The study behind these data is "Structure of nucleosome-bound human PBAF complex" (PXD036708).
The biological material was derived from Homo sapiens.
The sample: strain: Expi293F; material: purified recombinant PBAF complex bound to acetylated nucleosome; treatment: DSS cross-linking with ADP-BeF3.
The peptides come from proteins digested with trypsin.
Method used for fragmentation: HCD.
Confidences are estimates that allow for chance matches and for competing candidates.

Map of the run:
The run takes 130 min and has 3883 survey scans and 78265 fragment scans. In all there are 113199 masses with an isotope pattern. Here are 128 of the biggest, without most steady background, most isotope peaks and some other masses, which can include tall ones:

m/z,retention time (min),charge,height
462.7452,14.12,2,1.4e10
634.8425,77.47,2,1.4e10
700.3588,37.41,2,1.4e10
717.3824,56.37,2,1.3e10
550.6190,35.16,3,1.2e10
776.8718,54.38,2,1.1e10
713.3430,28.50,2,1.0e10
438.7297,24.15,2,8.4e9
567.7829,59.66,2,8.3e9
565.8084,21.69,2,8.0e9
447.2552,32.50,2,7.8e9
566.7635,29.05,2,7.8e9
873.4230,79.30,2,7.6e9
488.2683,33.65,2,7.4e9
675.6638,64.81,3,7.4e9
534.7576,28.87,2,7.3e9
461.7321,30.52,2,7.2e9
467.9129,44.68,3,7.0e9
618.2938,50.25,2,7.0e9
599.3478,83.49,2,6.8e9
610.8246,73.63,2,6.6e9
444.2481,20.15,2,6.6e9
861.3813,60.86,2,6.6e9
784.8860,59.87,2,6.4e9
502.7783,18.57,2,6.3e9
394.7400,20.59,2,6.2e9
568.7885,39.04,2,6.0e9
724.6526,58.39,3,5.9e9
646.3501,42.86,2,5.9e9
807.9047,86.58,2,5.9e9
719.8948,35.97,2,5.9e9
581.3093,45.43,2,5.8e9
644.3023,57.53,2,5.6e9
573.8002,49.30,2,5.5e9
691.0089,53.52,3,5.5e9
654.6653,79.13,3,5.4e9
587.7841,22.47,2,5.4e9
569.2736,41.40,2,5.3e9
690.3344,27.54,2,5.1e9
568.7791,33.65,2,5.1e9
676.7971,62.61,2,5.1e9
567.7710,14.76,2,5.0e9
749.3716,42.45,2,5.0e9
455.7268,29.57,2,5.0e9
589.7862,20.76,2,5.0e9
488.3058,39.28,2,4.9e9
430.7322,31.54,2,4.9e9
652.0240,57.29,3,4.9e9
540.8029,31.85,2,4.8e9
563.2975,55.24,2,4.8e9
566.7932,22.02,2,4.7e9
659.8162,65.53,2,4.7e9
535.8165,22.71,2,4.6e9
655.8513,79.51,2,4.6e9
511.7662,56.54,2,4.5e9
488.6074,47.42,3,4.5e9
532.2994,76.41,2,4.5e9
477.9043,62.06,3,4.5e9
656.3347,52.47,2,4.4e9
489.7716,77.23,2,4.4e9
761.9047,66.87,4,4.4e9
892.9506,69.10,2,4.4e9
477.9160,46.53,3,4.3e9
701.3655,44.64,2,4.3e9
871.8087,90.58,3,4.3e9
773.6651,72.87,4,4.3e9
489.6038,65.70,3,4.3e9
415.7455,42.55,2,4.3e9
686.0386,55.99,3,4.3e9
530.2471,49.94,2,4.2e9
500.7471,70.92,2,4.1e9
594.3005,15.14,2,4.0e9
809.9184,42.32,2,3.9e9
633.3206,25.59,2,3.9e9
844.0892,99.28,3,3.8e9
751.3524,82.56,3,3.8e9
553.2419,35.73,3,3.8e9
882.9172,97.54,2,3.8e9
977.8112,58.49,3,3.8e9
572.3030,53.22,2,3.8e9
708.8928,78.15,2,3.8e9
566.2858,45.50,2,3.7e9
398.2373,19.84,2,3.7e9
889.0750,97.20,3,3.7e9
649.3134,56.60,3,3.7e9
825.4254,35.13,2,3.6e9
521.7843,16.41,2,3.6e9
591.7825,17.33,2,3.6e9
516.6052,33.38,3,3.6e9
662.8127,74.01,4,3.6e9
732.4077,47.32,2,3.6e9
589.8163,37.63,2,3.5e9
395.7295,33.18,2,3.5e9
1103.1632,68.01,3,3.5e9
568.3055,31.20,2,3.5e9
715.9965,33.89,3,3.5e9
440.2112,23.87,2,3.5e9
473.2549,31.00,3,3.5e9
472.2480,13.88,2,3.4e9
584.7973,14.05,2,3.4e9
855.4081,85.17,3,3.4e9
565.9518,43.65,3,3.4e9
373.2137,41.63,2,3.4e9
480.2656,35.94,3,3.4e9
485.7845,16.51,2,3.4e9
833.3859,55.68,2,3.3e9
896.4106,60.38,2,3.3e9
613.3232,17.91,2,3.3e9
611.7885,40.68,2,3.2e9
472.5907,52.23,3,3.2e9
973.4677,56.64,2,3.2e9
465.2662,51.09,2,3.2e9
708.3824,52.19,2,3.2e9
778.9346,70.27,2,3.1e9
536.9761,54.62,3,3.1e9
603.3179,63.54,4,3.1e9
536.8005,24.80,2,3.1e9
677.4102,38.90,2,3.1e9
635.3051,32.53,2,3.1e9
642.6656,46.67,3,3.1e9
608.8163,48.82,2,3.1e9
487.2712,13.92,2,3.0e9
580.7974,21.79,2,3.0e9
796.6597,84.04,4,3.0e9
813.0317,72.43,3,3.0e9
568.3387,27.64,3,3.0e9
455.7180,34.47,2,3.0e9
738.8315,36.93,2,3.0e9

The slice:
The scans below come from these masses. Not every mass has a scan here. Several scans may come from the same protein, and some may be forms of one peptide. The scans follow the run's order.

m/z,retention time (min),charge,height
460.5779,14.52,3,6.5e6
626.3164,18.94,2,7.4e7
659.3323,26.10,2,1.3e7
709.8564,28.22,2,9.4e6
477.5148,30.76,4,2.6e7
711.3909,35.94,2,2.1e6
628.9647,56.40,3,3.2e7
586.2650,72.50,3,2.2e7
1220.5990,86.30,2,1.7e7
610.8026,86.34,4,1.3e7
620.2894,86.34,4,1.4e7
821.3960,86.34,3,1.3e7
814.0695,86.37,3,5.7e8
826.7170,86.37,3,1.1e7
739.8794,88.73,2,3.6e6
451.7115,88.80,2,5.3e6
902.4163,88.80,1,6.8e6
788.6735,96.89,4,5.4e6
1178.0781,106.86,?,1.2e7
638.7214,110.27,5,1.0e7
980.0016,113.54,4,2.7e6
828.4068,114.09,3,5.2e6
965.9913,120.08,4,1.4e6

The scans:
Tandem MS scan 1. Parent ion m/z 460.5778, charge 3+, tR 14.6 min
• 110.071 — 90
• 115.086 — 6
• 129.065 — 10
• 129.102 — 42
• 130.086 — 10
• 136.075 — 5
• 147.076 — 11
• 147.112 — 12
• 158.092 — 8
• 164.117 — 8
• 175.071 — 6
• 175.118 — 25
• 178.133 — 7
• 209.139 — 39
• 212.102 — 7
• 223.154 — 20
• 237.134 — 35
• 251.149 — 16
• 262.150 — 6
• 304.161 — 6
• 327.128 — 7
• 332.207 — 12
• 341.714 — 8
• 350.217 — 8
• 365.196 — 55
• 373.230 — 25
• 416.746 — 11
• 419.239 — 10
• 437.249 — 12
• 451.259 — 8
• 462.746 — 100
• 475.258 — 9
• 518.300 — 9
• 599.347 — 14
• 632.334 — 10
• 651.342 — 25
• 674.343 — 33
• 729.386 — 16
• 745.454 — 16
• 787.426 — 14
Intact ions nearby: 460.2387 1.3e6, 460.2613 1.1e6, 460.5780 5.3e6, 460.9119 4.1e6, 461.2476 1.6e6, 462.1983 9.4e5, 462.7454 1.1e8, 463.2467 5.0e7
Peak annotations: immonium H (110.071), y1-H2O+ (129.102), y1-NH3+ (130.086), y1+ (147.112), a2+ (209.139), internal PN (212.102), b2+ (237.134), internal DPN (327.128), b3-H2O+ (332.207), b3+ (350.217), y6++ (365.196), b4-H2O+ (419.239), b4+ (437.249), y5+ (632.334), b6+ (651.342), y6+ (729.386)
Possible peptides:
  HVISVDPNDQKK, 99%

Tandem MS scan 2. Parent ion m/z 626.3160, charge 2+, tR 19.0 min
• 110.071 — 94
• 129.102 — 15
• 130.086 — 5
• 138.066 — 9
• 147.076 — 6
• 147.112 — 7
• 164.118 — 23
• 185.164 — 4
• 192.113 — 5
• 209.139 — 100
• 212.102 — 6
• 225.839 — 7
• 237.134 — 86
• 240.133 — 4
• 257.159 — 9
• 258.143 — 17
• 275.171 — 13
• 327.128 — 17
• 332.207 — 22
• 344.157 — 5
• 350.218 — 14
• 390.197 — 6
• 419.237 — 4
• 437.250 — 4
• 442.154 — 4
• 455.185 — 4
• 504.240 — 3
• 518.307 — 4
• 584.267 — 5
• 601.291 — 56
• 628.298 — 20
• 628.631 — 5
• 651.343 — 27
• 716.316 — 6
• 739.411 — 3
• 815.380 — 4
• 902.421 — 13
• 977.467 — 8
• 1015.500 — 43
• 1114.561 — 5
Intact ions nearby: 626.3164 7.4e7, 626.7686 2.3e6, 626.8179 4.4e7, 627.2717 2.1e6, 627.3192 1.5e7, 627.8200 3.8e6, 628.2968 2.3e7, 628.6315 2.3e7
Compared with scan 1, this peptide measures about 128.09 Da lighter. Shared peaks include that scan's b2+, b3+, b4+, b6+ and y1+. Shifted by that mass: that scan's y5+ to 504.240 (y4+ here), y6+ to 601.291 (y5+ here).
Peak annotations: immonium H (110.071), y1-H2O+ (129.102), y1-NH3+ (130.086), y1+ (147.112), a2+ (209.139), internal PN (212.102), b2+ (237.134), y2-H2O+ (257.159), y2-NH3+ (258.143), y2+ (275.171), internal DPN (327.128), b3-H2O+ (332.207), b3+ (350.218), y3+ (390.197), b4-H2O+ (419.237), b4+ (437.250), internal DPND (442.154), internal PNDQ (455.185), y4+ (504.240), b5-H2O+ (518.307), y5-NH3+ (584.267), y5+ (601.291), b6+ (651.343), y6+ (716.316), y7+ (815.380), y8+ (902.421), b9+ (977.467), y9+ (1015.500), y10+ (1114.561)
Possible peptides:
  HVISVDPNDQK, 99%

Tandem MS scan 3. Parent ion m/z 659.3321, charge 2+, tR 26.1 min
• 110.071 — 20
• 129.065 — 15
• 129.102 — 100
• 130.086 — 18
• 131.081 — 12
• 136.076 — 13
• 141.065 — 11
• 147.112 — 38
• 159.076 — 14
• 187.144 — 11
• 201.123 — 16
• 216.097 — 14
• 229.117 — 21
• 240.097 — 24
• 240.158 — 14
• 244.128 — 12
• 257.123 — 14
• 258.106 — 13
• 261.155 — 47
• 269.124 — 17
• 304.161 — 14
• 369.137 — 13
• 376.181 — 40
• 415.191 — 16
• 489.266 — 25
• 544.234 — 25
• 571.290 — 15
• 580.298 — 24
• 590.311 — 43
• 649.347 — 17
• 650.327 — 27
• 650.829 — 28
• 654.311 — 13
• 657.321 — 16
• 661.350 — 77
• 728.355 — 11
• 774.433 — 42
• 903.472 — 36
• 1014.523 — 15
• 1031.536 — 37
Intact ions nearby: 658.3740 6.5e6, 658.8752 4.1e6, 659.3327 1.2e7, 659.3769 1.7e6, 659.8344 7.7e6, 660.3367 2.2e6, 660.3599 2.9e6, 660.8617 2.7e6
Peak annotations: y1-H2O+ (129.102), y1-NH3+ (130.086), a2+ (131.081), b2-H2O+ (141.065), y1+ (147.112), b2+ (159.076), internal LD-CO (201.123), internal SQ (216.097), internal LD (229.117), internal QE-H2O (240.097), y2-NH3+ (244.128), internal QQ (257.123), internal QE (258.106), y2+ (261.155), b3-H2O+ (269.124), y3+ (376.181), b4+ (415.191), y4+ (489.266), b5+ (544.234), y10-H2O++ (571.290), y10++ (580.298), y5+ (590.311), parent-H2O++ (650.327), parent-H2O++ iso1 (650.829), b6+ (657.321), y6+ (661.350), b7+ (728.355), y7+ (774.433), y8+ (903.472), y9+ (1031.536)
Possible peptides:
  ASQQEIATLDNK, 99%

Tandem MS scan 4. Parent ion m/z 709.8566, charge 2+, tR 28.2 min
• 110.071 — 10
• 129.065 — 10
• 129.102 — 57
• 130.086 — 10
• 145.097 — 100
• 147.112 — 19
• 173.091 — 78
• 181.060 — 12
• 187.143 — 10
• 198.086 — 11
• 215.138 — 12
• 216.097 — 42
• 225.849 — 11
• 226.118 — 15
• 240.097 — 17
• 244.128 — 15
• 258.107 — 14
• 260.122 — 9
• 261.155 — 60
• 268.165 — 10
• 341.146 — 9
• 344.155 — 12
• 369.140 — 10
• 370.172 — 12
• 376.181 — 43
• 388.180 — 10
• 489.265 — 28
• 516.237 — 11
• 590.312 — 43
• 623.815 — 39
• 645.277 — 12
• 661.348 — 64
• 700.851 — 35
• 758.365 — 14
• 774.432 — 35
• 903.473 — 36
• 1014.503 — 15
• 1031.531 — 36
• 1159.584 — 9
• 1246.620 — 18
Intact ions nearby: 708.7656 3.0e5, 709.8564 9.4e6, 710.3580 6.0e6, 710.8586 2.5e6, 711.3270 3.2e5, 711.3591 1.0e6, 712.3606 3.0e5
Relative to scan 3, the neutral mass is about 101.05 Da heavier. The peaks in common include scan 3's y2+, y3+, y4+, y5+, y6+, y7+, y8+ and y9+. Shifted by that mass: scan 3's b2+ to 260.122 (b3+ here), b4+ to 516.237 (b5+ here), b5+ to 645.277 (b6+ here), b6+ to 758.365 (b7+ here).
Peak annotations: y1-H2O+ (129.102), y1-NH3+ (130.086), a2+ (145.097), y1+ (147.112), b2+ (173.091), internal TL-CO (187.143), internal SQ-H2O (198.086), internal TL (215.138), internal SQ (216.097), internal QE-H2O (240.097), y2-NH3+ (244.128), internal QE (258.107), b3+ (260.122), y2+ (261.155), internal SQQ (344.155), b4-H2O+ (370.172), y3+ (376.181), b4+ (388.180), y4+ (489.265), b5+ (516.237), y5+ (590.312), y11++ (623.815), b6+ (645.277), y6+ (661.348), parent-H2O++ (700.851), b7+ (758.365), y7+ (774.432), y8+ (903.473), y9-NH3+ (1014.503), y9+ (1031.531), y10+ (1159.584), y11+ (1246.620)
Possible peptides:
  TASQQEIATLDNK, 99%

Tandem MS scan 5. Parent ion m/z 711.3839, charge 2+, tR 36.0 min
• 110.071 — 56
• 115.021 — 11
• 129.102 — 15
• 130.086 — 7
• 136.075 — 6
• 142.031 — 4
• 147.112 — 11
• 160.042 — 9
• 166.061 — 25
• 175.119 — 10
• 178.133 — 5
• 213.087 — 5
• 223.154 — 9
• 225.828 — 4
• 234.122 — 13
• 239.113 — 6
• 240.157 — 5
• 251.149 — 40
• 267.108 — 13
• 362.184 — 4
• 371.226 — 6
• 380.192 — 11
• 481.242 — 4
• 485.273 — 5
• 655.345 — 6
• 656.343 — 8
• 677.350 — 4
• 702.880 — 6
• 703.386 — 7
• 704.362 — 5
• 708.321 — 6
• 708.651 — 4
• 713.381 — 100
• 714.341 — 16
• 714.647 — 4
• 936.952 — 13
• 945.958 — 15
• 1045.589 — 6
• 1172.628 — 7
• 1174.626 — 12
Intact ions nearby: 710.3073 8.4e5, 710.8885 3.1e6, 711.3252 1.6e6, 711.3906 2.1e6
Peak annotations: immonium H (110.071), y1-H2O+ (129.102), y1-NH3+ (130.086), y1+ (147.112), a2+ (223.154), b2+ (251.149), b6++ (362.184), y3-NH3+ (371.226), b3+ (380.192), b4+ (481.242), y4+ (485.273), parent-NH3++ (702.880), parent-NH3++ iso1 (703.386)
Possible peptides:
  IHETIETIN(-17.03)QLK, 45%
  IHETIETINQ(-17.03)LK, 25%
The fragments leave the site open.

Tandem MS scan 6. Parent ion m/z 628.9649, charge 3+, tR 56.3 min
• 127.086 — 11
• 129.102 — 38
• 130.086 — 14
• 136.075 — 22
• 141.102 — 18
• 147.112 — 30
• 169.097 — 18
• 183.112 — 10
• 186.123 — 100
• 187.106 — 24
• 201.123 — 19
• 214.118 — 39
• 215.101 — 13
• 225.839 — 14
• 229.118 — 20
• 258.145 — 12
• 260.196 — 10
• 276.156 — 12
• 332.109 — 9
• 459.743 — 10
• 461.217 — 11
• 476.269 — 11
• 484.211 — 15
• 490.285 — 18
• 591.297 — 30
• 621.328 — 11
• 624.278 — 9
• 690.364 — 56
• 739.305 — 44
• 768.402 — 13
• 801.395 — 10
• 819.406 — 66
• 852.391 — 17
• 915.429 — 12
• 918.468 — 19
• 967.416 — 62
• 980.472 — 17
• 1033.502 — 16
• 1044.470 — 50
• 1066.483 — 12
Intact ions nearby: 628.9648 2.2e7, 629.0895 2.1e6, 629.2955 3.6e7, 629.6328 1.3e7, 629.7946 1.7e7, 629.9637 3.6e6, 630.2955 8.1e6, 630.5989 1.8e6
Peak annotations: y1-H2O+ (129.102), y1-NH3+ (130.086), immonium Y (136.075), y1+ (147.112), internal DV-CO (187.106), internal DI-CO (201.123), internal DV (215.101), internal DI (229.118), y2+ (260.196), internal DDT (332.109), y8++ (459.743), b4+ (461.217), y4+ (476.269), b8++ (484.211), y5+ (591.297), b5+ (624.278), y6+ (690.364), b6+ (739.305), y7-H2O+ (801.395), y7+ (819.406), b7+ (852.391), y8+ (918.468), b8+ (967.416), y9+ (1033.502), b9+ (1066.483)
Possible peptides:
  KTAC(+57.02)YDIDVEVDDTLK, 99%
Likely interfering peptide: NVEM(+15.99)FMTIEK, 2+, precursor 629.29. Ions: b2+ (214.118), y2+ (276.156), y4+ (490.285), y5+ (621.328), y7+ (915.429), y8+ (1044.470)

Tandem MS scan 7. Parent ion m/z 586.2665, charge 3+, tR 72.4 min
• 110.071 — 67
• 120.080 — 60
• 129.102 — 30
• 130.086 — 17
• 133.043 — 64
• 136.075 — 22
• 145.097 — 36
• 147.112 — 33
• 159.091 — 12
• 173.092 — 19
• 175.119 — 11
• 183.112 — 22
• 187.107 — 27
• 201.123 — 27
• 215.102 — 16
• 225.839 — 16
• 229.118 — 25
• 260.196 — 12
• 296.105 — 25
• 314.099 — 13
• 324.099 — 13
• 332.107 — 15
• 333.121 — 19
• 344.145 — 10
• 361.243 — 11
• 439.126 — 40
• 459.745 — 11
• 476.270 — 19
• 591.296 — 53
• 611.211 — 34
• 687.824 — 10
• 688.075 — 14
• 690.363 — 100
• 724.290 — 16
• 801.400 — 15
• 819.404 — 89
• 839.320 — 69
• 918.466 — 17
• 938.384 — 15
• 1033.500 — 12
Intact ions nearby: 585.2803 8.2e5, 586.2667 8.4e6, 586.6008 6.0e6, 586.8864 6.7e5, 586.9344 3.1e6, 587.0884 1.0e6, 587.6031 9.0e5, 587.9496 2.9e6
Against scan 6, the neutral mass is about 128.10 Da lighter. Recurring here: that scan's y2+, y4+, y5+, y6+, y7+, y8+, y8++ and y9+. Shifted by that mass: that scan's b4+ to 333.121 (b3+ here), b6+ to 611.211 (b5+ here), b7+ to 724.290 (b6+ here), b8+ to 839.320 (b7+ here), b9+ to 938.384 (b8+ here).
Peak annotations: y1-H2O+ (129.102), y1-NH3+ (130.086), immonium C(cam) (133.043), immonium Y (136.075), a2+ (145.097), y1+ (147.112), b2+ (173.092), internal DV-CO (187.107), internal DI-CO (201.123), internal DV (215.102), internal DI (229.118), y2+ (260.196), internal C(+57.02)Y-CO (296.105), internal DDT-H2O (314.099), internal C(+57.02)Y (324.099), internal DDT (332.107), b3+ (333.121), internal DID (344.145), y3+ (361.243), internal C(+57.02)YD (439.126), y8++ (459.745), y4+ (476.270), y5+ (591.296), b5+ (611.211), y6+ (690.363), b6+ (724.290), y7-H2O+ (801.400), y7+ (819.404), b7+ (839.320), y8+ (918.466), b8+ (938.384), y9+ (1033.500)
Possible peptides:
  TAC(+57.02)YDIDVEVDDTLK, 99%

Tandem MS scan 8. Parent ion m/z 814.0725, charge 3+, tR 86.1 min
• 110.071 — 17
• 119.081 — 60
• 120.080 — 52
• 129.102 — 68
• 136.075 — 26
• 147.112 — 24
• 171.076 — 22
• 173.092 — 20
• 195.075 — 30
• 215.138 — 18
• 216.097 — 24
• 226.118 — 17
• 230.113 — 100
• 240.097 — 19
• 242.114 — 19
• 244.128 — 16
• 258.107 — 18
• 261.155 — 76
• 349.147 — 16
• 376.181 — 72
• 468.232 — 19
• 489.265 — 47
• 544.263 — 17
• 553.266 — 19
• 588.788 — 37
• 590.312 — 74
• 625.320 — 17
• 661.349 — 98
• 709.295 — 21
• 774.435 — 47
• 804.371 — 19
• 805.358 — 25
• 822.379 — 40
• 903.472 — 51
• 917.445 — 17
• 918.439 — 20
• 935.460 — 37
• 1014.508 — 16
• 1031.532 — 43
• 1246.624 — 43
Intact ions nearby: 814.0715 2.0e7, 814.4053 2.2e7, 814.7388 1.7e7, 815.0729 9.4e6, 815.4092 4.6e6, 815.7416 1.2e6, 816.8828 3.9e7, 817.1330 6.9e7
Against scan 4, the neutral mass is about 1021.50 Da heavier. Shared peaks include scan 4's y3+, y4+, y5+, y6+, y7+, y8+, y9+ and y11+.
Peak annotations: immonium F (120.080), y1-H2O+ (129.102), y1+ (147.112), internal TA (173.092), internal TL (215.138), internal SQ (216.097), b2+ (230.113), internal QE-H2O (240.097), y2-NH3+ (244.128), internal QE (258.107), y2+ (261.155), internal NSF (349.147), y3+ (376.181), y4+ (489.265), y5+ (590.312), y6+ (661.349), b6+ (709.295), y7+ (774.435), b7-H2O+ (804.371), b7-NH3+ (805.358), b7+ (822.379), y8+ (903.472), b8-H2O+ (917.445), b8-NH3+ (918.439), b8+ (935.460), y9-NH3+ (1014.508), y9+ (1031.532), y11+ (1246.624)
Possible peptides:
  TQMNSFLLSTASQQEIATLDNK, 90%

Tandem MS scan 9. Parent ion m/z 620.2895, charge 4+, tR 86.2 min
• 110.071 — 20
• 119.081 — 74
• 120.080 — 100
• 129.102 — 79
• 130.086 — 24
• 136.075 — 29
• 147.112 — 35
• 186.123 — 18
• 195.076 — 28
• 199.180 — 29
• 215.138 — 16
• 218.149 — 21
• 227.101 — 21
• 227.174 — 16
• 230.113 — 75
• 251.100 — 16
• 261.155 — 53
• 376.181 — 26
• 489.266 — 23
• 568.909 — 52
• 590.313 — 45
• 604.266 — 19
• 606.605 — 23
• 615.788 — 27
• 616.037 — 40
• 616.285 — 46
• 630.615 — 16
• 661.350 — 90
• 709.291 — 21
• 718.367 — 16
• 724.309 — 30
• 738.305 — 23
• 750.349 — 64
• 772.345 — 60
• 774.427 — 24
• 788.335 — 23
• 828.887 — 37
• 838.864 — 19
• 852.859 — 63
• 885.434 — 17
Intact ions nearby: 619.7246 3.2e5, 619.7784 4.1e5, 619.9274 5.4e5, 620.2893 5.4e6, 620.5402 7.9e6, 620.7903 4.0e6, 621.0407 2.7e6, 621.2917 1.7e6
Compared with scan 8, the neutral mass is about 37.93 Da heavier. Recurring here: that scan's b6+, y1+, y2+, y3+, y4+, y5+, y6+ and y7+.
Peak annotations: immonium F (120.080), y1-H2O+ (129.102), y1-NH3+ (130.086), y1+ (147.112), internal LL-CO (199.180), internal TL (215.138), internal LL (227.174), b2+ (230.113), y2+ (261.155), y3+ (376.181), y4+ (489.266), y5+ (590.313), parent-H2O++++ (615.788), parent-NH3++++ (616.037), parent-NH3++++ iso1 (616.285), y6+ (661.350), b6+ (709.291), y14++ (772.345), y7+ (774.427), y15++ (828.887), y16++ (885.434)
Possible peptides:
  TQMNSFLLSTASQQEIATLDNK and a calcium ion in place of two protons (+37.947 Da), position not fixed by the fragments, 90%

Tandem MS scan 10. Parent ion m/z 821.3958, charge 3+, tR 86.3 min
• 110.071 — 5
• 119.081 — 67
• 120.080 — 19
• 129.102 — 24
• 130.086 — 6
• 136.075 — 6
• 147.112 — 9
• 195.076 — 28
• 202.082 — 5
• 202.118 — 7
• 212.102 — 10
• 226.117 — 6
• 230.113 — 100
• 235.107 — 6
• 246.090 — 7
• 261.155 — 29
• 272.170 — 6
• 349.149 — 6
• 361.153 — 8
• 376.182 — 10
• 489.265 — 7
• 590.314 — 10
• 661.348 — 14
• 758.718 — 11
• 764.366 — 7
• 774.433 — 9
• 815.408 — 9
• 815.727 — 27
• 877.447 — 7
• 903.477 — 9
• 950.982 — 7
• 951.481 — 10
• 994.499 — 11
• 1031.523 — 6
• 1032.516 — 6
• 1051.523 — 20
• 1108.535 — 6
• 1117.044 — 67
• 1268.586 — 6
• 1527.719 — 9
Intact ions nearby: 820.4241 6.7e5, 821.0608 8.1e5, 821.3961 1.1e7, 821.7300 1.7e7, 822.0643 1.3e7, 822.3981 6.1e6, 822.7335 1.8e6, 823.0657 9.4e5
Peak annotations: -
Possible peptides: none found

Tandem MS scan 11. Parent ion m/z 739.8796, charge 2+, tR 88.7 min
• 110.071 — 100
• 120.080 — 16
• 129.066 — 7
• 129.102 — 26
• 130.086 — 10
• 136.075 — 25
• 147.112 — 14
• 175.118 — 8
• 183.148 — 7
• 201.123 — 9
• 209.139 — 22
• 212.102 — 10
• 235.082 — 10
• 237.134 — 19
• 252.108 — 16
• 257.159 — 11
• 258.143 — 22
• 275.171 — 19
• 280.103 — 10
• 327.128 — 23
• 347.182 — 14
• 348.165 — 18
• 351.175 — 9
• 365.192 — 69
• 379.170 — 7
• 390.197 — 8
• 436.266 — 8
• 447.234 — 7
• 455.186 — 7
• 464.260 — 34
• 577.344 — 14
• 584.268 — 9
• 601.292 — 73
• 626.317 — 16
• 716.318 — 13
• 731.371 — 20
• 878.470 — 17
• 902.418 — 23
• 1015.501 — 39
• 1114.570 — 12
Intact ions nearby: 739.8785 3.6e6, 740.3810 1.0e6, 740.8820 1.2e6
Relative to scan 2, this peptide measures about 227.13 Da heavier. Recurring here: scan 2's y1+, y2+, y3+, y5+, y6+, y8+, y9+ and y10+. Moved by the same mass: scan 2's b2+ to 464.260 (b4+ here), b3+ to 577.344 (b5+ here), b6+ to 878.470 (b8+ here).
Peak annotations: immonium H (110.071), y1-H2O+ (129.102), y1-NH3+ (130.086), y1+ (147.112), internal IS (201.123), internal HV-CO (209.139), internal PN (212.102), internal HV (237.134), internal NH (252.108), y2-H2O+ (257.159), y2-NH3+ (258.143), y2+ (275.171), internal DPN (327.128), b3-H2O+ (347.182), b3-NH3+ (348.165), internal NHV (351.175), b3+ (365.192), y3+ (390.197), a4+ (436.266), b4-NH3+ (447.234), internal PNDQ (455.186), b4+ (464.260), b5+ (577.344), y5-NH3+ (584.268), y5+ (601.292), y11++ (626.317), y6+ (716.318), parent-NH3++ (731.371), b8+ (878.470), y8+ (902.418), y9+ (1015.501), y10+ (1114.570)
Possible peptides:
  INHVISVDPNDQK, 99%

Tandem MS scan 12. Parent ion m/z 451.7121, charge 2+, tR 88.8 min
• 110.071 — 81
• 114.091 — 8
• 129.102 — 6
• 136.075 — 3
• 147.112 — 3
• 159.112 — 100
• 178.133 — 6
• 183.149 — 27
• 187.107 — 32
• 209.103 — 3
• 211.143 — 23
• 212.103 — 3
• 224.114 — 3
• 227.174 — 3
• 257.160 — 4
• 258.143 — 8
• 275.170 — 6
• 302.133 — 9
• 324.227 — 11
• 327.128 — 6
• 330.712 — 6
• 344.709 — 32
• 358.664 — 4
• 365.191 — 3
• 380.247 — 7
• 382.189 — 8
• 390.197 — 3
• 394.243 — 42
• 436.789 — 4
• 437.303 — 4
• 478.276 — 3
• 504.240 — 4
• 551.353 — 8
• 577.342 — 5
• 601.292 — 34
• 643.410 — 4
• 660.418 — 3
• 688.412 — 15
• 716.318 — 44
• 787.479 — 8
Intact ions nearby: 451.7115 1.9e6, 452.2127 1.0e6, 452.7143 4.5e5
Relative to scan 2, the neutral mass is about 349.21 Da lighter. Shared peaks include scan 2's y1+, y2+, y3+, y4+, y5+ and y6+. Shifted by that mass: scan 2's b6+ to 302.133 (b3+ here).
Peak annotations: y1-H2O+ (129.102), y1+ (147.112), a2+ (159.112), b2+ (187.107), internal PN (212.103), y2-H2O+ (257.160), y2-NH3+ (258.143), y2+ (275.170), b3+ (302.133), internal DPN (327.128), y6++ (358.664), y3+ (390.197), y4+ (504.240), y5+ (601.292), y6+ (716.318)
Possible peptides:
  SVDPNDQK, 99%

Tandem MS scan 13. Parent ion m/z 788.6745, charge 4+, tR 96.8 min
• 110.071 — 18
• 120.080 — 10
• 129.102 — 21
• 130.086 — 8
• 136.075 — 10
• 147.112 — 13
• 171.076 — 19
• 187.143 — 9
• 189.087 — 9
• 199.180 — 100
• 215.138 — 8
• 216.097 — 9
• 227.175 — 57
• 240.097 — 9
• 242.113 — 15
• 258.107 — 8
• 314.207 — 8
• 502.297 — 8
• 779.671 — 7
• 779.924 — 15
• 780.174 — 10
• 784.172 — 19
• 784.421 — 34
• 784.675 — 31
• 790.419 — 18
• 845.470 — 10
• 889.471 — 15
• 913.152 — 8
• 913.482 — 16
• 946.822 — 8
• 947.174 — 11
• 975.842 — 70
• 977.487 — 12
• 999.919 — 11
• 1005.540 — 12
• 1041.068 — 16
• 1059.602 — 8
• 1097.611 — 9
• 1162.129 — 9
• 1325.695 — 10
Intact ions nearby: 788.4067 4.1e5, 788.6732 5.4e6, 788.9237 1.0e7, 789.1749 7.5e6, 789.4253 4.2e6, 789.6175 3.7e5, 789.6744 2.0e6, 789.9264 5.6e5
Peak annotations: immonium H (110.071), y1-H2O+ (129.102), y1-NH3+ (130.086), y1+ (147.112), internal ST-H2O (171.076), internal TL-CO (187.143), internal ST (189.087), a2+ (199.180), internal TL (215.138), internal SQ (216.097), b2+ (227.175), internal QE-H2O (240.097), internal QE (258.107), b3+ (314.207), y4+ (502.297), parent-H2O++++ (784.172), parent-NH3++++ (784.421), parent-NH3++++ iso1 (784.675), y7+ (845.470), y23+++ (889.471), y24+++ (913.152), y24+++ iso1 (913.482), y25+++ (946.822), y26+++ (975.842), y17++ (1005.540), y18++ (1041.068), y9+ (1059.602), y19++ (1097.611), y20++ (1162.129), y11+ (1325.695)
Possible peptides:
  LLSTASQQEIATLDNKIHETIETINQLK, 90%

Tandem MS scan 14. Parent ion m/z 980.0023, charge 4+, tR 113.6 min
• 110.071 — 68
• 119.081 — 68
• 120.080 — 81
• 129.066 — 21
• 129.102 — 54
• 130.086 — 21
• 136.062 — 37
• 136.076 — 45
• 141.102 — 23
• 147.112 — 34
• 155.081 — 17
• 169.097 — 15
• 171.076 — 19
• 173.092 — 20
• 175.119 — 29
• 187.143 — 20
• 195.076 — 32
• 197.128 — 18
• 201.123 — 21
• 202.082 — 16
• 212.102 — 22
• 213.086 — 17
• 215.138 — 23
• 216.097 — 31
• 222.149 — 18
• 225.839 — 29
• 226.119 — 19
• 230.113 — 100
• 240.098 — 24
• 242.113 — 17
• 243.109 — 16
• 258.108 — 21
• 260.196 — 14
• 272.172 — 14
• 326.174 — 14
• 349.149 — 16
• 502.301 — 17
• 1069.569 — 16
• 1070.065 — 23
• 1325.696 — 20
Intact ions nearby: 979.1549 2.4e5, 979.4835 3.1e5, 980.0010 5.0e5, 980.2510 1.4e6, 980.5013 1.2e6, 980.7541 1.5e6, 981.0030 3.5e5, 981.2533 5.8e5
Peak annotations: immonium H (110.071), immonium F (120.080), y1-H2O+ (129.102), y1-NH3+ (130.086), y1+ (147.112), b2-H2O+ (212.102), b2-NH3+ (213.086), b2+ (230.113), y2+ (260.196), internal NSF (349.149), y4+ (502.301), y18++ (1069.569), y18++ iso1 (1070.065), y11+ (1325.696)
Possible peptides:
  TQMNSFLLSTASQQEIATLDNK(+57.02)IHETIETINQLK, 25%
  TQMNSFLLSTASQQEIATLD(+57.02)NKIHETIETINQLK, 5%
The fragments leave the site open.

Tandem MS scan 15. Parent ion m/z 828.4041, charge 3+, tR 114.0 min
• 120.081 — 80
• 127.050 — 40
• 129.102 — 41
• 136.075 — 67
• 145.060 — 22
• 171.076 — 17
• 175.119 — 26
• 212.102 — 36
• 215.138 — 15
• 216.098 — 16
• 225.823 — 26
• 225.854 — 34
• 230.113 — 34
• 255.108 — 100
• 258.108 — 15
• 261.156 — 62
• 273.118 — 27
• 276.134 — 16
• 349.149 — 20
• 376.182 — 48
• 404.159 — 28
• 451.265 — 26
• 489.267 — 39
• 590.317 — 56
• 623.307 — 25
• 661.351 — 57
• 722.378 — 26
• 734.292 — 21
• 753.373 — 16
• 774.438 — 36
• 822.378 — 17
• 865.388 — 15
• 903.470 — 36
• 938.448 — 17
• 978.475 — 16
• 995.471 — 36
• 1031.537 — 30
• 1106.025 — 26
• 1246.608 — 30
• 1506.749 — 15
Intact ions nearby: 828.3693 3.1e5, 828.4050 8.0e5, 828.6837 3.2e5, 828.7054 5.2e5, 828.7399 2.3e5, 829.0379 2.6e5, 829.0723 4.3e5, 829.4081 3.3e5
Compared with scan 8, this peptide measures about 42.99 Da heavier. The peaks in common include that scan's y2+, y3+, y4+, y5+, y6+, y7+, y8+ and y9+. Shifted by that mass: scan 8's b7+ to 865.388, b8+ to 978.475.
Peak annotations: immonium F (120.081), y1-H2O+ (129.102), b1+ (145.060), internal TL (215.138), internal SQ (216.098), internal QE-CO (230.113), b2-H2O+ (255.108), internal QE (258.108), y2+ (261.156), b2+ (273.118), internal NSF (349.149), y3+ (376.182), b3+ (404.159), y4+ (489.267), y5+ (590.317), y6+ (661.351), b6-H2O+ (734.292), y14++ (753.373), y7+ (774.438), b7+ (865.388), y8+ (903.470), b8+ (978.475), y9+ (1031.537)
Possible peptides:
  (+43.01)-TQMNSFLLSTASQQEIATLDNK, 90%

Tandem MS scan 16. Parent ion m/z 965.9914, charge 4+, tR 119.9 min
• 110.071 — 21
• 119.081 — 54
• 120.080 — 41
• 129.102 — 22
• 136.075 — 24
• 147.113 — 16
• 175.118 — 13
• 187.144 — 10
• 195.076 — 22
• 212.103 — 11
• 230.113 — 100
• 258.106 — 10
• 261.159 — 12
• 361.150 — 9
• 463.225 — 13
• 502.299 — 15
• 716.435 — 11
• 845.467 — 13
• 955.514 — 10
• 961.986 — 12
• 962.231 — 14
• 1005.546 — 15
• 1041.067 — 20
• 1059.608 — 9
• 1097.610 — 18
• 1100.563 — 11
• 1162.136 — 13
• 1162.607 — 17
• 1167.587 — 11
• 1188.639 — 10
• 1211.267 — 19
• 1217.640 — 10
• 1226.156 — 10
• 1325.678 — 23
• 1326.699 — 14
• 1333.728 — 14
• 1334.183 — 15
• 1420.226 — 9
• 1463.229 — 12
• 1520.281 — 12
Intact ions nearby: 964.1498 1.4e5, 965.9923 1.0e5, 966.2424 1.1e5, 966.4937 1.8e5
Compared with scan 13, the neutral mass is about 709.27 Da heavier. Recurring here: that scan's y1+, y4+, y7+, y9+, y17++, y18++, y19++ and y20++.
Peak annotations: immonium H (110.071), immonium F (120.080), y1-H2O+ (129.102), y1+ (147.113), b2-H2O+ (212.103), b2+ (230.113), internal Q(+0.98)Q (258.106), internal FL (261.159), b3+ (361.150), y4+ (502.299), y6+ (716.435), y7+ (845.467), y17++ (1005.546), y18++ (1041.067), y9+ (1059.608), y19++ (1097.610), y29+++ (1100.563), y20++ (1162.136), y31+++ (1167.587), y10+ (1188.639), y32+++ (1211.267), y21-NH3++ (1217.640), y21++ (1226.156), y23-NH3++ (1325.678), y23++ (1334.183), y25++ (1420.226), y27++ (1520.281)
Possible peptides:
  TQMNSFLLSTASQ(+0.98)QEIATLDNKIHETIETINQLK, 50%
  TQMN(+0.98)SFLLSTASQQEIATLDNKIHETIETINQLK, 20%
  TQMNSFLLSTASQQEIATLDNKIHETIETINQLK picked at isotope +1, 10%
  TQMNSFLLSTASQQ(+0.98)EIATLDNKIHETIETINQLK, 5%

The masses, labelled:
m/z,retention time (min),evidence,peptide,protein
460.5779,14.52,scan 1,HVISVDPNDQKK,SMARCD1 (or a close relative)
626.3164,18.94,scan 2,HVISVDPNDQK,SMARCD1 (or a close relative)
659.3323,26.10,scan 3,ASQQEIATLDNK,SMARCD1
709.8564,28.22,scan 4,TASQQEIATLDNK,SMARCD1
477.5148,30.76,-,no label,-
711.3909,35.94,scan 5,IHETIETIN(-17.03)QLK (only a guess),"SMARCD1, if the peptide is right"
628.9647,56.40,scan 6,KTAC(+57.02)YDIDVEVDDTLK,SMARCD1
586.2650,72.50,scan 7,TAC(+57.02)YDIDVEVDDTLK,SMARCD1
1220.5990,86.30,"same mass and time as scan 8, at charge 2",TQMNSFLLSTASQQEIATLDNK,SMARCD1
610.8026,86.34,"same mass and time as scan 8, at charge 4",TQMNSFLLSTASQQEIATLDNK,SMARCD1
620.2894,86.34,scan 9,TQMNSFLLSTASQQEIATLDNK + a calcium ion in place of two protons (+37.947 Da) (site open),SMARCD1
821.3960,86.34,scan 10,no label,-
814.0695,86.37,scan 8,TQMNSFLLSTASQQEIATLDNK,SMARCD1
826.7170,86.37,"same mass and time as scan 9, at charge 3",TQMNSFLLSTASQQEIATLDNK + a calcium ion in place of two protons (+37.947 Da) (site open),SMARCD1
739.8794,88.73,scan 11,INHVISVDPNDQK,SMARCD1 (or a close relative)
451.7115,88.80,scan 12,SVDPNDQK,SMARCD1 (or a close relative)
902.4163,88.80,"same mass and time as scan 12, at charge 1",SVDPNDQK,SMARCD1 (or a close relative)
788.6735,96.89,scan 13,LLSTASQQEIATLDNKIHETIETINQLK,SMARCD1
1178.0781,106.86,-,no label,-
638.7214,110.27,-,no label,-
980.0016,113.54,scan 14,TQMNSFLLSTASQQEIATLDNK(+57.02)IHETIETINQLK (only a guess),"SMARCD1, if the peptide is right"
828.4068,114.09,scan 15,(+43.01)-TQMNSFLLSTASQQEIATLDNK,SMARCD1
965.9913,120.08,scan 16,TQMNSFLLSTASQ(+0.98)QEIATLDNKIHETIETINQLK (modification uncertain),SMARCD1

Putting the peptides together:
- Scans 1, 2, 3, 4, 6, 7, 8, 9, 11, 12, 13, 15 and 16: 11 peptides of SWI/SNF-related matrix-associated actin-dependent regulator of chromatin subfamily D member 1 (SMARCD1, Q96GM5). These scans cover residues 373-435 of its 515 residues. 4 of the peptides could also come from a close relative. Scans 5 and 14 may belong here too.